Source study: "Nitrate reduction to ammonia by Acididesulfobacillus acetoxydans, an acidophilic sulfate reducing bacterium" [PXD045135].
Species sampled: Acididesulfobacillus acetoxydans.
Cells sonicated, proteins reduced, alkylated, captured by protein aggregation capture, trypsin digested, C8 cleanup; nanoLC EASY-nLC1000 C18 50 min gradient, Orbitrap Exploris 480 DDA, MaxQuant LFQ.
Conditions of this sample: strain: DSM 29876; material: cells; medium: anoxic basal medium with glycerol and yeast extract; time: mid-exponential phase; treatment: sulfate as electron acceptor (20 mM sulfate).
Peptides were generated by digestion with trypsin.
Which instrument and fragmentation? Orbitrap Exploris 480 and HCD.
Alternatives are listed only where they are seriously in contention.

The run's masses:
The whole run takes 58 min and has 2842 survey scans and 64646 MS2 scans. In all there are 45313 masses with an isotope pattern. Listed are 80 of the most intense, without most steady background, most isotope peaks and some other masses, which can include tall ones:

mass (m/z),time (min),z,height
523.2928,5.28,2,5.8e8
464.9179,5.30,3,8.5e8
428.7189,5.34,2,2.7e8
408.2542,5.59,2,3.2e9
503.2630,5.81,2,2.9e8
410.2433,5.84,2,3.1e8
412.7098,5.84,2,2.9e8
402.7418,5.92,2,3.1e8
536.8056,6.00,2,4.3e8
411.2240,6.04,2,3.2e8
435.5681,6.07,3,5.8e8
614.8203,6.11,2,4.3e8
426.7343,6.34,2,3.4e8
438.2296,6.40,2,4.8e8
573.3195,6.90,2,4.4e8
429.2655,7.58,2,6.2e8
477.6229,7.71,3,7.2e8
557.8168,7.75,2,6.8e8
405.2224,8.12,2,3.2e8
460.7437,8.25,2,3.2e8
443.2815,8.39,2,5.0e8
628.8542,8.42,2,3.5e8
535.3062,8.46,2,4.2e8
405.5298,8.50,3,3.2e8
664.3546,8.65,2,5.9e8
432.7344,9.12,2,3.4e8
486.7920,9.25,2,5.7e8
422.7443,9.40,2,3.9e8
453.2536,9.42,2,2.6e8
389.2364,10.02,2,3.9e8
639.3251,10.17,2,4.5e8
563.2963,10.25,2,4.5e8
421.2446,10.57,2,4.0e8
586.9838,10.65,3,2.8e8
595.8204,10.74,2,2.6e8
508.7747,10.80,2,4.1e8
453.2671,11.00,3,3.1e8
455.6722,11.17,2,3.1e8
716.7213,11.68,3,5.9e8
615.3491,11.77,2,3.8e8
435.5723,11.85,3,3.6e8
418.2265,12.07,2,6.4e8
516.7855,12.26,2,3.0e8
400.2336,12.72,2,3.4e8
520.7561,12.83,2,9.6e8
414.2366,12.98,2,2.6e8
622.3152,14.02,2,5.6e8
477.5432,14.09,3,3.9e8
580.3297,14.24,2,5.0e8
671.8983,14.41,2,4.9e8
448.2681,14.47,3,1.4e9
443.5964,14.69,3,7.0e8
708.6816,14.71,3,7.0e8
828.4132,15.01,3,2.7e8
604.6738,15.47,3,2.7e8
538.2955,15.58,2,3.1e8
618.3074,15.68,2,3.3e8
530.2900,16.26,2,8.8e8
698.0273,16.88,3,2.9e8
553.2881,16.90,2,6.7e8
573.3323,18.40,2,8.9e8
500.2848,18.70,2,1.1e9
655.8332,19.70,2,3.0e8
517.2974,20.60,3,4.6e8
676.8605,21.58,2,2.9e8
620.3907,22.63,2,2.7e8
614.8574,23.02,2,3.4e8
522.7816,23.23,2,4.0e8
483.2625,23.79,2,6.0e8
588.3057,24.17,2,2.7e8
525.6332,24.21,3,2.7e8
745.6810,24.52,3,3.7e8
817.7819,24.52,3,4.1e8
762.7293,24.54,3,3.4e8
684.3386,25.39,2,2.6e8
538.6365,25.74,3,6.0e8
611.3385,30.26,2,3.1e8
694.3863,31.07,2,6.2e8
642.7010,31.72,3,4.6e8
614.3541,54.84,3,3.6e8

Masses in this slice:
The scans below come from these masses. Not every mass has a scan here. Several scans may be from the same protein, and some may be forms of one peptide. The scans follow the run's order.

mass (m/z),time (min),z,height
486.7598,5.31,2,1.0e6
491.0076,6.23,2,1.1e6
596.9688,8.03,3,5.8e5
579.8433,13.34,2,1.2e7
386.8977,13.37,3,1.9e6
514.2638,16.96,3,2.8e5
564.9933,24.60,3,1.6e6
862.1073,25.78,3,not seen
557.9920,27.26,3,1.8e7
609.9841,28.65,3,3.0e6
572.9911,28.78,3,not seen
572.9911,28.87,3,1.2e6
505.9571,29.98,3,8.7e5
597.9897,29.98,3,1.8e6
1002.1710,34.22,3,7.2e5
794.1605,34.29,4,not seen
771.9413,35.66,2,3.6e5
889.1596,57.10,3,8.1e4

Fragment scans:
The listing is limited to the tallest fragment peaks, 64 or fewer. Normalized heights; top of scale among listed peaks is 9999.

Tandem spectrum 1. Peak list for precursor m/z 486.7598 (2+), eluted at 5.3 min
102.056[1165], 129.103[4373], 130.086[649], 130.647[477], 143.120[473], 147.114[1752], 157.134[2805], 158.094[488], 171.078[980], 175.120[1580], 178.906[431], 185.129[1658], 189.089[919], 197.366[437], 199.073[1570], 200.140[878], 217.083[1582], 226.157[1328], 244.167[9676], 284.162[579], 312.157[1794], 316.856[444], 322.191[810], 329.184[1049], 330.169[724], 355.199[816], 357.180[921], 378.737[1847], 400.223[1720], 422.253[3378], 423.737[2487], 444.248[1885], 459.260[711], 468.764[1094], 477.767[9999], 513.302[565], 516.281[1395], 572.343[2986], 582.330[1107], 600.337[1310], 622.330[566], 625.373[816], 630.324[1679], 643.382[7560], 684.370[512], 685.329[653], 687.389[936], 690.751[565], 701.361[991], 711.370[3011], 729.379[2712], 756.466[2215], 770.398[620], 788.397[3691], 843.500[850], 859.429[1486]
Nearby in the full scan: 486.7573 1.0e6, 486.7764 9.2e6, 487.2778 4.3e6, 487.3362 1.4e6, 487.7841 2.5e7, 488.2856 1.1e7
Assignments:
147.114 y1
459.260 y5
516.281 y6
630.324 y7
701.361 y8
788.397 y9
859.429 y10
185.129 b2
129.103 y1-18
130.086 y1-17
157.134 a2
244.167 a3
Likeliest peptide: LASANGPTGGK, almost certain, 99%
Source protein: CoB--CoM heterodisulfide reductase iron-sulfur subunit A 2 (DEACI_0456, A0A8S0XUX4)

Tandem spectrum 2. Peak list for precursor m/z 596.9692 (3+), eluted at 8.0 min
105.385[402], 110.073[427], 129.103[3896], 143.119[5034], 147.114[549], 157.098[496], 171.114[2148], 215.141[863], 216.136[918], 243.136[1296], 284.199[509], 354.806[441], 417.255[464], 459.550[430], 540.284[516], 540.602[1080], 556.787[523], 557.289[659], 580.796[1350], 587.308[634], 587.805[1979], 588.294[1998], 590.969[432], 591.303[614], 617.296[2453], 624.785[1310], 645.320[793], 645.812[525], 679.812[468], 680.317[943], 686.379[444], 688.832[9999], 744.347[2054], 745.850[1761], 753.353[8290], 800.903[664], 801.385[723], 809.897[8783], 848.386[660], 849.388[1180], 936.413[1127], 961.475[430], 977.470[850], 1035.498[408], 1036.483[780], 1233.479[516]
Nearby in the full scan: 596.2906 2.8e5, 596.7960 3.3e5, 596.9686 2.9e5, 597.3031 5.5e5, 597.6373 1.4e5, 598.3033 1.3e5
Assignments:
147.114 y1
417.255 y3
580.796 y9^2
645.320 y10^2
688.832 y11^2
753.353 y12^2
809.897 y13^2
171.114 b2
284.199 b3
129.103 y1-18
680.317 y11-17^2
744.347 y12-18^2
801.385 y13-17^2
143.119 a2
590.969 precursor-18^3
215.141 int(LE-28)
243.136 int(LE)
591.303 precursor-18^3 isotope
Likeliest peptide: GILESESNREQENRK, almost certain, 99%
Source protein: PD-(D/E)XK nuclease family transposase (DEACI_0120, A0A8S0WKN4)

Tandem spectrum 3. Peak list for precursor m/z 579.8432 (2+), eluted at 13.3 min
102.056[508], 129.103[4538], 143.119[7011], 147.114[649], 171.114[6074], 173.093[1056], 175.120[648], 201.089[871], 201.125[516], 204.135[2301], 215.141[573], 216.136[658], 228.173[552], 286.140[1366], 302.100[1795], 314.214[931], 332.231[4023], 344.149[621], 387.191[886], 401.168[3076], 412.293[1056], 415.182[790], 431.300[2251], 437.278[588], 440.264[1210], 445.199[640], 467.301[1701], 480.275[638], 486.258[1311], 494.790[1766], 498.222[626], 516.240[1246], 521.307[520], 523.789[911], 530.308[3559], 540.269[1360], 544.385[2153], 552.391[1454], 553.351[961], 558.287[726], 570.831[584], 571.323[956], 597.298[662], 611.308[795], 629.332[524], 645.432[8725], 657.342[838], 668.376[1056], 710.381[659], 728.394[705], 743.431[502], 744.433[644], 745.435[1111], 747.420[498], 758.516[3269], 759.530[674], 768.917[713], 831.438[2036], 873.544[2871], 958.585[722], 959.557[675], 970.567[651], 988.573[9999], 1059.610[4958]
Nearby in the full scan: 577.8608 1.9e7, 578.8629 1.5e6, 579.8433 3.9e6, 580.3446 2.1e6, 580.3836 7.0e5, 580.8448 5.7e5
Assignments:
147.114 y1
204.135 y2
332.231 y3
431.300 y4
544.385 y5
645.432 y6
758.516 y7
873.544 y8
437.278 y8^2
988.573 y9
494.790 y9^2
1059.610 y10
530.308 y10^2
171.114 b2
286.140 b3
401.168 b4
129.103 y1-18
314.214 y6-18^2
970.567 y9-18
521.307 y10-18^2
710.381 b7-18
143.119 a2
215.141 int(IT)
228.173 int(VK)
302.100 int(ADD)
344.149 int(DDI)
415.182 int(ADDI)
445.199 int(DDIT)
Likeliest peptide: VADDITLVKGK, almost certain, 99%
Source protein: CoB--CoM heterodisulfide reductase iron-sulfur subunit A 2 (DEACI_0456, A0A8S0XUX4)
Likely interfering peptide: ISKYDLPAPR (2+), giving y1 175.120, b2 201.125, y4 440.264, y5 553.351, y6 668.376, y7 831.438

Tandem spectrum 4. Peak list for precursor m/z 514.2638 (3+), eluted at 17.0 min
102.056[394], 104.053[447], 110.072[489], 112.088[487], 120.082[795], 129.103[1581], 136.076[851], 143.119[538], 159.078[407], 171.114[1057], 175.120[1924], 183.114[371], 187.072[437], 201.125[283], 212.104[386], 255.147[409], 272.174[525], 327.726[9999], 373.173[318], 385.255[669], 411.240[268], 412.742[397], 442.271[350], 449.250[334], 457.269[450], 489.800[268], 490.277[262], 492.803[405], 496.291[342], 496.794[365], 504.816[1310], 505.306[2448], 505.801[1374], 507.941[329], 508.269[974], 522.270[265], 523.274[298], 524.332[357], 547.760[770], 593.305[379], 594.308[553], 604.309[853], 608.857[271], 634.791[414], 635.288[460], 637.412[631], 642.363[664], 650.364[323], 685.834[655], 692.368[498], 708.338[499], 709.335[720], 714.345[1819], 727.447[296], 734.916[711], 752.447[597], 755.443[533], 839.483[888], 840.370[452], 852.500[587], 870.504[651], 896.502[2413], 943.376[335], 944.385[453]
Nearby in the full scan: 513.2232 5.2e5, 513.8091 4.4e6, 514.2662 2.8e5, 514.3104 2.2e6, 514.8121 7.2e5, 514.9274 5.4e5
Assignments:
175.120 y1
547.760 y8^2
604.309 y9^2
685.834 y10^2
714.345 y11^2
171.114 b2
709.335 b6
143.119 a2
102.056 Imm-E
104.053 Imm-M
112.088 Imm-R-17
136.076 Imm-Y
Likeliest peptide: LGYLMMDEKERR, almost certain, 99%
Source protein: PD-(D/E)XK nuclease family transposase (DEACI_0120, A0A8S0WKN4)
Likely interfering peptide: LGSDLRLPR (2+), giving y2 272.174, b4 373.173, y3 385.255, b6 642.363, b7 755.443, b8 852.500

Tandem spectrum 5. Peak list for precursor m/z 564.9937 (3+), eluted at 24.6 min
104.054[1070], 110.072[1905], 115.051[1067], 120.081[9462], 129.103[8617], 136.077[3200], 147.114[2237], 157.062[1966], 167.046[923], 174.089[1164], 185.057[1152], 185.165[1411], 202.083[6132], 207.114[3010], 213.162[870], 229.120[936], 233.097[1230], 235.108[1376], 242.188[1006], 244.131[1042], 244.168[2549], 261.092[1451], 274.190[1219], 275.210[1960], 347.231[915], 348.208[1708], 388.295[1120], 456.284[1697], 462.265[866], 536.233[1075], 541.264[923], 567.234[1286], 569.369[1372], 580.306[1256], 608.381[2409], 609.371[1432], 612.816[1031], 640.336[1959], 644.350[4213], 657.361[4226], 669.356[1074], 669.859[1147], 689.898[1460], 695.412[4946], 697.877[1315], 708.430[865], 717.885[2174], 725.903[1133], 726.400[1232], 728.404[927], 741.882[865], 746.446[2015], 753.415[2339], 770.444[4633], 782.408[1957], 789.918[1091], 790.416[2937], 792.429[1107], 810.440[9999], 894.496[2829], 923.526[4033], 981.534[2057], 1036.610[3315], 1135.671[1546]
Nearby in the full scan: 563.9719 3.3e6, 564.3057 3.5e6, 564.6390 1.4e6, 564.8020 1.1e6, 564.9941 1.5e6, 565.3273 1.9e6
Assignments:
147.114 y1
275.210 y2
388.295 y3
608.381 y5
695.412 y6
348.208 y6^2
810.440 y7
923.526 y8
462.265 y8^2
1036.610 y9
1135.671 y10
689.898 y12^2
746.446 y13^2
202.083 b2
657.361 b6
770.444 b7
129.103 y1-18
792.429 y7-18
185.057 b2-17
541.264 b5-17
640.336 b6-17
753.415 b7-17
981.534 b9-17
174.089 a2
185.165 int(VL-28)
213.162 int(VL)
229.120 int(LD)
242.188 int(LK)
244.131 int(DK)
456.284 int(LDKV)
136.077 Imm-Y
Likeliest peptide: SNLDKVLIDSGYLKK, almost certain, 99%
Source protein: D-xylose-binding periplasmic protein (DEACI_2805, A0A8S0XCH0)

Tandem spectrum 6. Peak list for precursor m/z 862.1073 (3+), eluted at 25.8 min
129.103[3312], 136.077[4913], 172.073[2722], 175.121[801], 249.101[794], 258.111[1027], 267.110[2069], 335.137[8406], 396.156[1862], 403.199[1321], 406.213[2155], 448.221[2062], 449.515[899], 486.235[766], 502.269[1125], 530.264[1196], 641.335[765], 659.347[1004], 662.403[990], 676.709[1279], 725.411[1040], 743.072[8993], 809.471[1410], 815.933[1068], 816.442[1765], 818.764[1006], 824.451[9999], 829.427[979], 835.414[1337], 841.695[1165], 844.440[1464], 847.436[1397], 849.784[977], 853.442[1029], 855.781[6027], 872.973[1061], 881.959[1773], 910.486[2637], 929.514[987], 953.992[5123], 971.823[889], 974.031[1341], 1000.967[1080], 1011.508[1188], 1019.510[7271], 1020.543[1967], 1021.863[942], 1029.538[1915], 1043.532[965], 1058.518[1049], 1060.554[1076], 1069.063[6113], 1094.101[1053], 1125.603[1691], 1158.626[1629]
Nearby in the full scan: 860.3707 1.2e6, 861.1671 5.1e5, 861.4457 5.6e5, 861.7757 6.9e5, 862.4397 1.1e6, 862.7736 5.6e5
Assignments:
406.213 y4
662.403 y6
809.471 y7
725.411 y13^2
824.451 y15^2
881.959 y16^2
910.486 y17^2
953.992 y18^2
1019.510 y19^2
1069.063 y20^2
1125.603 y21^2
172.073 b2
335.137 b3
448.221 b4
129.103 y1-18
815.933 y15-17^2
872.973 y16-18^2
530.264 b5-17
136.077 Imm-Y
816.442 y15-17^2 isotope
Likeliest peptide: GNYIVMSGDPTDNNALLFKKGAMK, almost certain, 99%
Source protein: D-xylose-binding periplasmic protein (DEACI_2805, A0A8S0XCH0)

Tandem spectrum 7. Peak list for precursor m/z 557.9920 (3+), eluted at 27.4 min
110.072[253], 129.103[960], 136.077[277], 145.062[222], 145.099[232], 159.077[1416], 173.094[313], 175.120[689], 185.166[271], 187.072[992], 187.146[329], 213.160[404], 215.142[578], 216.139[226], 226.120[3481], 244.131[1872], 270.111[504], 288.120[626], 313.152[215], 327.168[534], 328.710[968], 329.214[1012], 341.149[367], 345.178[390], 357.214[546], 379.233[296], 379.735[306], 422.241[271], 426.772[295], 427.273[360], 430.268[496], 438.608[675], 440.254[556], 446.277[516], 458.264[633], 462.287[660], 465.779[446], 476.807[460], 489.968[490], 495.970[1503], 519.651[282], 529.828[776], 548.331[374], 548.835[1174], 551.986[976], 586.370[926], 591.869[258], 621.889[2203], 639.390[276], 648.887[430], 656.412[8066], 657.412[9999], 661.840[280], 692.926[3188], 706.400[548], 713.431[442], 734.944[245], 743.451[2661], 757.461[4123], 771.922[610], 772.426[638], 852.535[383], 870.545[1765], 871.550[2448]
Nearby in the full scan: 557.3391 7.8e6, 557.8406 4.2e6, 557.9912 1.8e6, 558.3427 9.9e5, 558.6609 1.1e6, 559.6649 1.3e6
Assignments:
175.120 y1
465.779 y8^2
529.828 y9^2
586.370 y10^2
621.889 y11^2
657.412 y12^2
692.926 y13^2
462.287 y13^3
743.451 y14^2
495.970 y14^3
519.651 y15^3
187.072 b2
288.120 b3
734.944 y14-17^2
270.111 b3-18
341.149 b4-18
159.077 a2
551.986 precursor-18^3
Likeliest peptide: DATAAALKAIQSTVRR, almost certain, 99%
Source protein: CoB--CoM heterodisulfide reductase iron-sulfur subunit A 2 (DEACI_0456, A0A8S0XUX4)
Likely interfering peptide: GSVLTPLGTLR (2+), giving b2 145.062, b3 244.131, b4 357.214, y4 446.277, b5 458.264, y6 656.412, y7 757.461, y8 870.545

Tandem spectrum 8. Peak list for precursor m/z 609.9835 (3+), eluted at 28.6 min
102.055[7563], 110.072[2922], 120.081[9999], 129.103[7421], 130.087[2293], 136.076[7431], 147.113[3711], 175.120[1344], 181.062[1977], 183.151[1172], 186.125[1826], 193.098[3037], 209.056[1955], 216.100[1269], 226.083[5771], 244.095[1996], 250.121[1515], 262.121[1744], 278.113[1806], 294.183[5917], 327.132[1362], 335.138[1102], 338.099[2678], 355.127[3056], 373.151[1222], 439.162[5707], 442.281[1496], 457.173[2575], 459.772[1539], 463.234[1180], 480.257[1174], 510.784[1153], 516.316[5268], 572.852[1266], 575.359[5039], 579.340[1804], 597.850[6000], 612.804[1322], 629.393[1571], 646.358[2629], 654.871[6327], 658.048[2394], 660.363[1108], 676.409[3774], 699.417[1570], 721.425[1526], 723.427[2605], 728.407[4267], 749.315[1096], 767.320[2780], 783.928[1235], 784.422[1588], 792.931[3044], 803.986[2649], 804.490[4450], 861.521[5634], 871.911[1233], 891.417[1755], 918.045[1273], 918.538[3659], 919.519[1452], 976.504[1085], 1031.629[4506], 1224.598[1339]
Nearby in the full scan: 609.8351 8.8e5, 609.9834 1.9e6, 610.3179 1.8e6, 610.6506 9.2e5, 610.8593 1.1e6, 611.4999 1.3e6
Assignments:
147.113 y1
294.183 y2
575.359 y5
676.409 y6
861.521 y8
1031.629 y10
516.316 y10^2
597.850 y11^2
654.871 y12^2
728.407 y13^2
792.931 y14^2
244.095 b2
129.103 y1-18
130.087 y1-17
646.358 y12-17^2
783.928 y14-18^2
784.422 y14-17^2
226.083 b2-18
355.127 b3-18
102.055 a1
216.100 a2
186.125 int(GK)
250.121 int(NY-28)
262.121 int(FN)
278.113 int(NY)
335.138 int(NYG)
120.081 Imm-F
136.076 Imm-Y
Likeliest peptide: ENEFNYGLGKTPAIFK, almost certain, 99%
Source protein: CoB--CoM heterodisulfide reductase iron-sulfur subunit A 2 (DEACI_0456, A0A8S0XUX4)

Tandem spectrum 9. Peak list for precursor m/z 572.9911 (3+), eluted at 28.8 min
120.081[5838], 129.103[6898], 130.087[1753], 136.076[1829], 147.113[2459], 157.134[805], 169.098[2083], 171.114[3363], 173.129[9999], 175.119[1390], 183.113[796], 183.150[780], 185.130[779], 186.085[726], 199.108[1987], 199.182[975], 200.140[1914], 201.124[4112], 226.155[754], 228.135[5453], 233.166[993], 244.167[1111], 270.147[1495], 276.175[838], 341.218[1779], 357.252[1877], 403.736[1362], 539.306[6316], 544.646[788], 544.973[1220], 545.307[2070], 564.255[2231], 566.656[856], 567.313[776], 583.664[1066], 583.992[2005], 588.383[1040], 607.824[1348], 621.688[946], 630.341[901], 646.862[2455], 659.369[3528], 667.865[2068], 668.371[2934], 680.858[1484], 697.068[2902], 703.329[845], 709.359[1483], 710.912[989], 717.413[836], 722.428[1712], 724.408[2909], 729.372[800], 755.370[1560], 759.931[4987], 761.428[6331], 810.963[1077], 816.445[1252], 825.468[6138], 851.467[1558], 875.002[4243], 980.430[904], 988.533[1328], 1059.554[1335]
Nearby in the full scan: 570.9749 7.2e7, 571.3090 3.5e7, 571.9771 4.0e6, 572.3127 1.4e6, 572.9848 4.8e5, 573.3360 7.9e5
Assignments:
147.113 y1
357.252 y3
722.428 y6
851.467 y7
988.533 y8
1059.554 y9
667.865 y11^2
724.408 y12^2
759.931 y13^2
539.306 y14^3
199.108 b2
270.147 b3
680.858 b12^2
729.372 b13^2
129.103 y1-18
130.087 y1-17
171.114 a2
567.313 precursor-17^3
120.081 Imm-F
668.371 y11^2 isotope
Likeliest peptide: TPAIFKAHEFAFPLK, almost certain, 99%
Source protein: CoB--CoM heterodisulfide reductase iron-sulfur subunit A 2 (DEACI_0456, A0A8S0XUX4)

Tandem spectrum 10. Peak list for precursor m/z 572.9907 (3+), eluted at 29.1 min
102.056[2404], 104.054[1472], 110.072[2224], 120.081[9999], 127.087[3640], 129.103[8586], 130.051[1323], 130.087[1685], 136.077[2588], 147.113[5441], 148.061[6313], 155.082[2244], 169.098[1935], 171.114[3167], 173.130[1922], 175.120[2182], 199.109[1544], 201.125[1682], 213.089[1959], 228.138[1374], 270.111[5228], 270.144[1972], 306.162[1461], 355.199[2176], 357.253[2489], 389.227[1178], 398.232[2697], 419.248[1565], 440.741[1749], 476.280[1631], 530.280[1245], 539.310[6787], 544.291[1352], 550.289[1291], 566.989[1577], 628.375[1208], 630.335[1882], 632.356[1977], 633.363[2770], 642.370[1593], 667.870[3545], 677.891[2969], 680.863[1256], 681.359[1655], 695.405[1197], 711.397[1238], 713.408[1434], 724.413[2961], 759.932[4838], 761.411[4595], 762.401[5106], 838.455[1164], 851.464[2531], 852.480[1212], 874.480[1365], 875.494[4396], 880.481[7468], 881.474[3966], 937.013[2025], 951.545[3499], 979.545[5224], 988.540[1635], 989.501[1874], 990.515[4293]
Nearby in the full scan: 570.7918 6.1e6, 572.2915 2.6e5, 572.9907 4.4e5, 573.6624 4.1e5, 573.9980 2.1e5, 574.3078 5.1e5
Same precursor as scan 9 and at about the same time. The peaks in common include scan 9's y1, y3, y7, y8, y11^2, y12^2, y13^2 and y14^3.
Assignments:
147.113 y1
357.253 y3
851.464 y7
988.540 y8
530.280 y9^2
667.870 y11^2
724.413 y12^2
759.932 y13^2
539.310 y14^3
199.109 b2
270.144 b3
680.863 b12^2
129.103 y1-18
130.087 y1-17
171.114 a2
566.989 precursor-18^3
102.056 Imm-E
110.072 Imm-H
120.081 Imm-F
681.359 b12^2 isotope
Likeliest peptide: TPAIFKAHEFAFPLK, almost certain, 99%
Source protein: CoB--CoM heterodisulfide reductase iron-sulfur subunit A 2 (DEACI_0456, A0A8S0XUX4)

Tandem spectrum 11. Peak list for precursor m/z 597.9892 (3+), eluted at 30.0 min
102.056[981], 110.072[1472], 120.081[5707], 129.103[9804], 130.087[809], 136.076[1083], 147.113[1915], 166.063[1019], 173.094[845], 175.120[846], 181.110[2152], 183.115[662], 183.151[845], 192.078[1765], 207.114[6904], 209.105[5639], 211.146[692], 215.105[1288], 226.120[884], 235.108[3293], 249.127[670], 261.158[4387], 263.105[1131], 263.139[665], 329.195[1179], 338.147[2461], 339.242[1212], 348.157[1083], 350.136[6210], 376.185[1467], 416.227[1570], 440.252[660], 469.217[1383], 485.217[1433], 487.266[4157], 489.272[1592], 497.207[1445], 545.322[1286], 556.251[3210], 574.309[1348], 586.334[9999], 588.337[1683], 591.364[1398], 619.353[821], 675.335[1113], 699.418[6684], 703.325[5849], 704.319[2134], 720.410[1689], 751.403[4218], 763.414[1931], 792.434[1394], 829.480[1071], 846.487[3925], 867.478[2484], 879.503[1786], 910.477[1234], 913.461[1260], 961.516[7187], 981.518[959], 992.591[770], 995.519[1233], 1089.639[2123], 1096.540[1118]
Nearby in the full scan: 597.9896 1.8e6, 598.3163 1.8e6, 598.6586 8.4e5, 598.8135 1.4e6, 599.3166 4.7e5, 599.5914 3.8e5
Assignments:
147.113 y1
261.158 y2
376.185 y3
489.272 y4
588.337 y5
751.403 y6
879.503 y7
440.252 y7^2
992.591 y8
1089.639 y9
545.322 y9^2
792.434 y13^2
574.309 y14^3
209.105 b2
338.147 b3
485.217 b4
556.251 b5
703.325 b6
913.461 b8
129.103 y1-18
130.087 y1-17
181.110 a2
339.242 int(PLK)
348.157 int(EFA)
102.056 Imm-E
110.072 Imm-H
120.081 Imm-F
136.076 Imm-Y
Likeliest peptide: AHEFAFPLKYVIDNK, almost certain, 99%
Source protein: CoB--CoM heterodisulfide reductase iron-sulfur subunit A 2 (DEACI_0456, A0A8S0XUX4)
Likely interfering peptide: SFDFIVASGPR (2+), giving y1 175.120, b2 235.108, y3 329.195, b3 350.136, y4 416.227, y5 487.266, b4 497.207, y6 586.334, y7 699.418, y8 846.487, y9 961.516

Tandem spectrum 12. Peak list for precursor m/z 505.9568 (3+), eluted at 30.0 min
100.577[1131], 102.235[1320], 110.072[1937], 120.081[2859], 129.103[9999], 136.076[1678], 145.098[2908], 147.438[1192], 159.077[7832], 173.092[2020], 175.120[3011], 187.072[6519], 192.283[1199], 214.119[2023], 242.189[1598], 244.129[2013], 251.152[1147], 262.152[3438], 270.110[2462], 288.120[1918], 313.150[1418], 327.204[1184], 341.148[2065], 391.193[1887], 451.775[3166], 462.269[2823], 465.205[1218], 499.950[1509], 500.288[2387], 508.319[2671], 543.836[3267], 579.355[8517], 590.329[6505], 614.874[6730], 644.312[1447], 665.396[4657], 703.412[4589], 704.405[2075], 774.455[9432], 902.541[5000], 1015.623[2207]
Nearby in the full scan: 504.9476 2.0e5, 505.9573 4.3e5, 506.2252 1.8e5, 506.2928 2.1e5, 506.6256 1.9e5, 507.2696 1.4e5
Compared with scan 7, the neutral mass is about 156.11 Da lighter. The peaks in common include scan 7's b2, b3 and y1. Shifted by that mass, divided by the ion's charge: scan 7's y9^2 to 451.775 (y8^2 here), y10^2 to 508.319 (y9^2 here), y11^2 to 543.836 (y10^2 here), y12^2 to 579.355 (y11^2 here), y13^2 to 614.874 (y12^2 here).
Assignments:
175.120 y1
462.269 y4
590.329 y5
703.412 y6
774.455 y7
902.541 y8
451.775 y8^2
1015.623 y9
508.319 y9^2
543.836 y10^2
579.355 y11^2
614.874 y12^2
665.396 y13^2
187.072 b2
288.120 b3
270.110 b3-18
341.148 b4-18
159.077 a2
499.950 precursor-18^3
145.098 int(AT-28)
173.092 int(AT)
214.119 int(AAA)
242.189 int(LK)
244.129 int(ATA)
327.204 int(AAAL)
500.288 precursor-18^3 isotope
Likeliest peptide: DATAAALKAIQSTVR, almost certain, 99%
Source protein: CoB--CoM heterodisulfide reductase iron-sulfur subunit A 2 (DEACI_0456, A0A8S0XUX4)

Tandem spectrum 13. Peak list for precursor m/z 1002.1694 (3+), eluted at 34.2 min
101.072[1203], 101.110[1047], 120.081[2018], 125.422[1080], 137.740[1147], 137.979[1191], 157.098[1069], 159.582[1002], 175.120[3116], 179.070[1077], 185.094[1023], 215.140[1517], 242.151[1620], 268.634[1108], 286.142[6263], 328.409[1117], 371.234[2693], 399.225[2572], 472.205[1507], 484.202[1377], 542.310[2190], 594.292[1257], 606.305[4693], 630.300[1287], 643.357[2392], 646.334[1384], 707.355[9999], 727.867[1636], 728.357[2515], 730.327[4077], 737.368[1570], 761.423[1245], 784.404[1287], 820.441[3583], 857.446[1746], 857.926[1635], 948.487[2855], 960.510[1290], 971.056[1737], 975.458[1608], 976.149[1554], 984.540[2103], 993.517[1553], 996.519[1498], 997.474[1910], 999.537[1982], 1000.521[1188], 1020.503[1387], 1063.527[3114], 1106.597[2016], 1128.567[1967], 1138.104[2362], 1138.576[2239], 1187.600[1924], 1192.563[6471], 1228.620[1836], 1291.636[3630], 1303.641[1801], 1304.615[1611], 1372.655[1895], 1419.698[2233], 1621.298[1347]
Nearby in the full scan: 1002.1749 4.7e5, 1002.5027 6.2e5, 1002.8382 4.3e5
Assignments:
175.120 y1
606.305 y5
707.355 y6
820.441 y7
948.487 y8
1063.527 y9
1192.563 y10
1291.636 y11
1419.698 y12
1303.641 y23^2
157.098 b2
286.142 b3
399.225 b4
730.327 b7
857.446 b16^2
1228.620 b23^2
542.310 y5-64
643.357 y6-64
1128.567 y10-64
727.867 b14-18^2
728.357 b14-17^2
784.404 b15-18^2
1020.503 b19-17^2
371.234 a4
185.094 int(PS)
215.140 int(LT)
242.151 int(LQ)
472.205 int(QVED)
101.072 Imm-Q
Likeliest peptide: VGEISEDPSTKDLTLQVEDQLTGNIM(+15.99)R, almost certain, 99%
Source protein: CoB--CoM heterodisulfide reductase iron-sulfur subunit A 2 (DEACI_0456, A0A8S0XUX4)

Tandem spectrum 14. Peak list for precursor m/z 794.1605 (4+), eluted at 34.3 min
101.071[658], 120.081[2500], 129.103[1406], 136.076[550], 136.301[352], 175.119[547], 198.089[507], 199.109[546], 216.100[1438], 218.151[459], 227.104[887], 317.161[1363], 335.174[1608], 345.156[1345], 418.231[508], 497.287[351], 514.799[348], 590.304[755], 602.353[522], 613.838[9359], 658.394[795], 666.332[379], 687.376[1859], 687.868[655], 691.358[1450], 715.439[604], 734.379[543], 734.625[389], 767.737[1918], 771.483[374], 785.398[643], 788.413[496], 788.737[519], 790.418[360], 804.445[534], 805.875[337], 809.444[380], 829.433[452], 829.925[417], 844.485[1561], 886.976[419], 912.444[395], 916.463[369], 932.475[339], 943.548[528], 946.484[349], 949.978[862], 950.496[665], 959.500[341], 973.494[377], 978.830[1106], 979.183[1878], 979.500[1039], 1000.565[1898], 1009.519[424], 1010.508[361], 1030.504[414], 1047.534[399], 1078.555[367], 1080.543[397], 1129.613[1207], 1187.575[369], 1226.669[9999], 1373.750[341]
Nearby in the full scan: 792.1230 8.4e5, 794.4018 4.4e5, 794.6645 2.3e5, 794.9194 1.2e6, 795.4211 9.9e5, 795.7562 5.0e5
Assignments:
175.119 y1
590.304 y5
691.358 y6
804.445 y7
1047.534 y9
829.433 b16^2
949.978 b18^2
1030.504 y9-17
101.071 Imm-Q
Likeliest peptide: GKVGEISEDPSTKDLTLQVEDQLTGNIMR, highly likely, 90%
Source protein: CoB--CoM heterodisulfide reductase iron-sulfur subunit A 2 (DEACI_0456, A0A8S0XUX4)
Likely interfering peptide: AGSFPEGVELAIAEAK (2+), giving b3 216.100, y2 218.151, y4 418.231, y6 602.353, y7 715.439, y8 844.485, y9 943.548, y10 1000.565, y11 1129.613, y12 1226.669

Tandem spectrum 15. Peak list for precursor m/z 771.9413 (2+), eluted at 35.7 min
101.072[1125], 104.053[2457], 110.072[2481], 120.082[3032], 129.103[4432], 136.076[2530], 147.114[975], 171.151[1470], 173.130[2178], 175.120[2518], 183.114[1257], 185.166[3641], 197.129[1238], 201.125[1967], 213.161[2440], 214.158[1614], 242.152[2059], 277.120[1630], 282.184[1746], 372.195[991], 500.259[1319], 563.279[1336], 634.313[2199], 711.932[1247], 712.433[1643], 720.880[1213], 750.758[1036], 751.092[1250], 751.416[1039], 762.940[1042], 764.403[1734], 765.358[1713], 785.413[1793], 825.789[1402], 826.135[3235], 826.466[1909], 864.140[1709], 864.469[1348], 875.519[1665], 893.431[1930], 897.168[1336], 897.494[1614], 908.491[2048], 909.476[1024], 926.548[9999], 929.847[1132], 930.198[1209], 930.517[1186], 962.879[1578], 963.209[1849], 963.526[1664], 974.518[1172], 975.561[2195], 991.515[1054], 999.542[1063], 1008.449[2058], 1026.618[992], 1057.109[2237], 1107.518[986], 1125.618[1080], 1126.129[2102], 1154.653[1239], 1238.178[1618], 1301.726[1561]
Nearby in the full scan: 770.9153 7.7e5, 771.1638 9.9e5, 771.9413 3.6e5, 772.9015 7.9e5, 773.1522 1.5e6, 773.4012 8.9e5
Assignments:
175.120 y1
926.548 y9
1154.653 y11
1301.726 y12
242.152 b2
1125.618 b10
372.195 b3-17
500.259 b4-18
101.072 a1
214.158 a2
762.940 precursor-18^2
120.082 Imm-F
Likeliest peptide: QLFEVPIQAVVGSR, highly likely, 90%
Source protein: Elongation factor 4 (lepA, A0A8S0XA00)
Likely interfering peptide: IVVAYDKTGKPITTHDLEVDGAMAAWMR (4+), giving b2 213.161, y4 563.279, y5 634.313, y6 765.358, y9 1008.449, y10 1107.518

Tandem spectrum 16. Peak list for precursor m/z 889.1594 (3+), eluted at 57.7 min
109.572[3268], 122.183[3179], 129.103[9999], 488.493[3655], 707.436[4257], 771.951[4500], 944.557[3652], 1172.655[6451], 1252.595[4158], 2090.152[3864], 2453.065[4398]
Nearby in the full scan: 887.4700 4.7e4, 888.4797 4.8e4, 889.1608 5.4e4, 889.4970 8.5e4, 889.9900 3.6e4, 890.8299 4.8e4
Assignments:
1252.595 y12
944.557 b8
1172.655 b10
707.436 b12^2
771.951 b13^2
129.103 y1-18
Likeliest peptide: IRIFTLAEVEKIEGAEGDFTVTVK, about even, 60%
Source protein: CoB--CoM heterodisulfide reductase iron-sulfur subunit A 2 (DEACI_0456, A0A8S0XUX4), if the peptide is right

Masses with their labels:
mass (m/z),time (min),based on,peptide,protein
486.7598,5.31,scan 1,LASANGPTGGK,CoB--CoM heterodisulfide reductase iron-sulfur subunit A 2 (A0A8S0XUX4)
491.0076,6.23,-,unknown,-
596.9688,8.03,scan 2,GILESESNREQENRK,PD-(D/E)XK nuclease family transposase (A0A8S0WKN4)
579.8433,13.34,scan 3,VADDITLVKGK,CoB--CoM heterodisulfide reductase iron-sulfur subunit A 2 (A0A8S0XUX4)
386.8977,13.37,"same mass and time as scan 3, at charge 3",VADDITLVKGK,CoB--CoM heterodisulfide reductase iron-sulfur subunit A 2 (A0A8S0XUX4)
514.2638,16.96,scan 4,LGYLMMDEKERR,PD-(D/E)XK nuclease family transposase (A0A8S0WKN4)
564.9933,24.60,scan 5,SNLDKVLIDSGYLKK,D-xylose-binding periplasmic protein (A0A8S0XCH0)
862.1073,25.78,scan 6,GNYIVMSGDPTDNNALLFKKGAMK,D-xylose-binding periplasmic protein (A0A8S0XCH0)
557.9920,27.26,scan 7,DATAAALKAIQSTVRR,CoB--CoM heterodisulfide reductase iron-sulfur subunit A 2 (A0A8S0XUX4)
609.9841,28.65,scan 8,ENEFNYGLGKTPAIFK,CoB--CoM heterodisulfide reductase iron-sulfur subunit A 2 (A0A8S0XUX4)
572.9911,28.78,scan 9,TPAIFKAHEFAFPLK,CoB--CoM heterodisulfide reductase iron-sulfur subunit A 2 (A0A8S0XUX4)
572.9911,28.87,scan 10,TPAIFKAHEFAFPLK,CoB--CoM heterodisulfide reductase iron-sulfur subunit A 2 (A0A8S0XUX4)
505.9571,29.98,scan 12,DATAAALKAIQSTVR,CoB--CoM heterodisulfide reductase iron-sulfur subunit A 2 (A0A8S0XUX4)
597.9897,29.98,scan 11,AHEFAFPLKYVIDNK,CoB--CoM heterodisulfide reductase iron-sulfur subunit A 2 (A0A8S0XUX4)
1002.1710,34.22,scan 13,VGEISEDPSTKDLTLQVEDQLTGNIM(+15.99)R,CoB--CoM heterodisulfide reductase iron-sulfur subunit A 2 (A0A8S0XUX4)
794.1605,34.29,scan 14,GKVGEISEDPSTKDLTLQVEDQLTGNIMR,CoB--CoM heterodisulfide reductase iron-sulfur subunit A 2 (A0A8S0XUX4)
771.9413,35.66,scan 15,QLFEVPIQAVVGSR,lepA
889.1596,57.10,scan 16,IRIFTLAEVEKIEGAEGDFTVTVK (uncertain),"CoB--CoM heterodisulfide reductase iron-sulfur subunit A 2 (A0A8S0XUX4), if the peptide is right"

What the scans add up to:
- Scans 1, 3, 7, 8, 9, 10, 11, 12, 13 and 14: 9 peptides of CoB--CoM heterodisulfide reductase iron-sulfur subunit A 2 (DEACI_0456, A0A8S0XUX4). These scans cover residues 120-150, 219-229, 303-340 and 400-415 of its 419 residues. Scan 16 may belong here too.
- Scans 2 and 4: 2 peptides of PD-(D/E)XK nuclease family transposase (DEACI_0120, A0A8S0WKN4). These scans cover residues 40-54 and 215-226 of its 296 residues.
- Scans 5 and 6: 2 peptides of D-xylose-binding periplasmic protein (DEACI_2805, A0A8S0XCH0). These scans cover residues 166-189 and 332-346 of its 352 residues.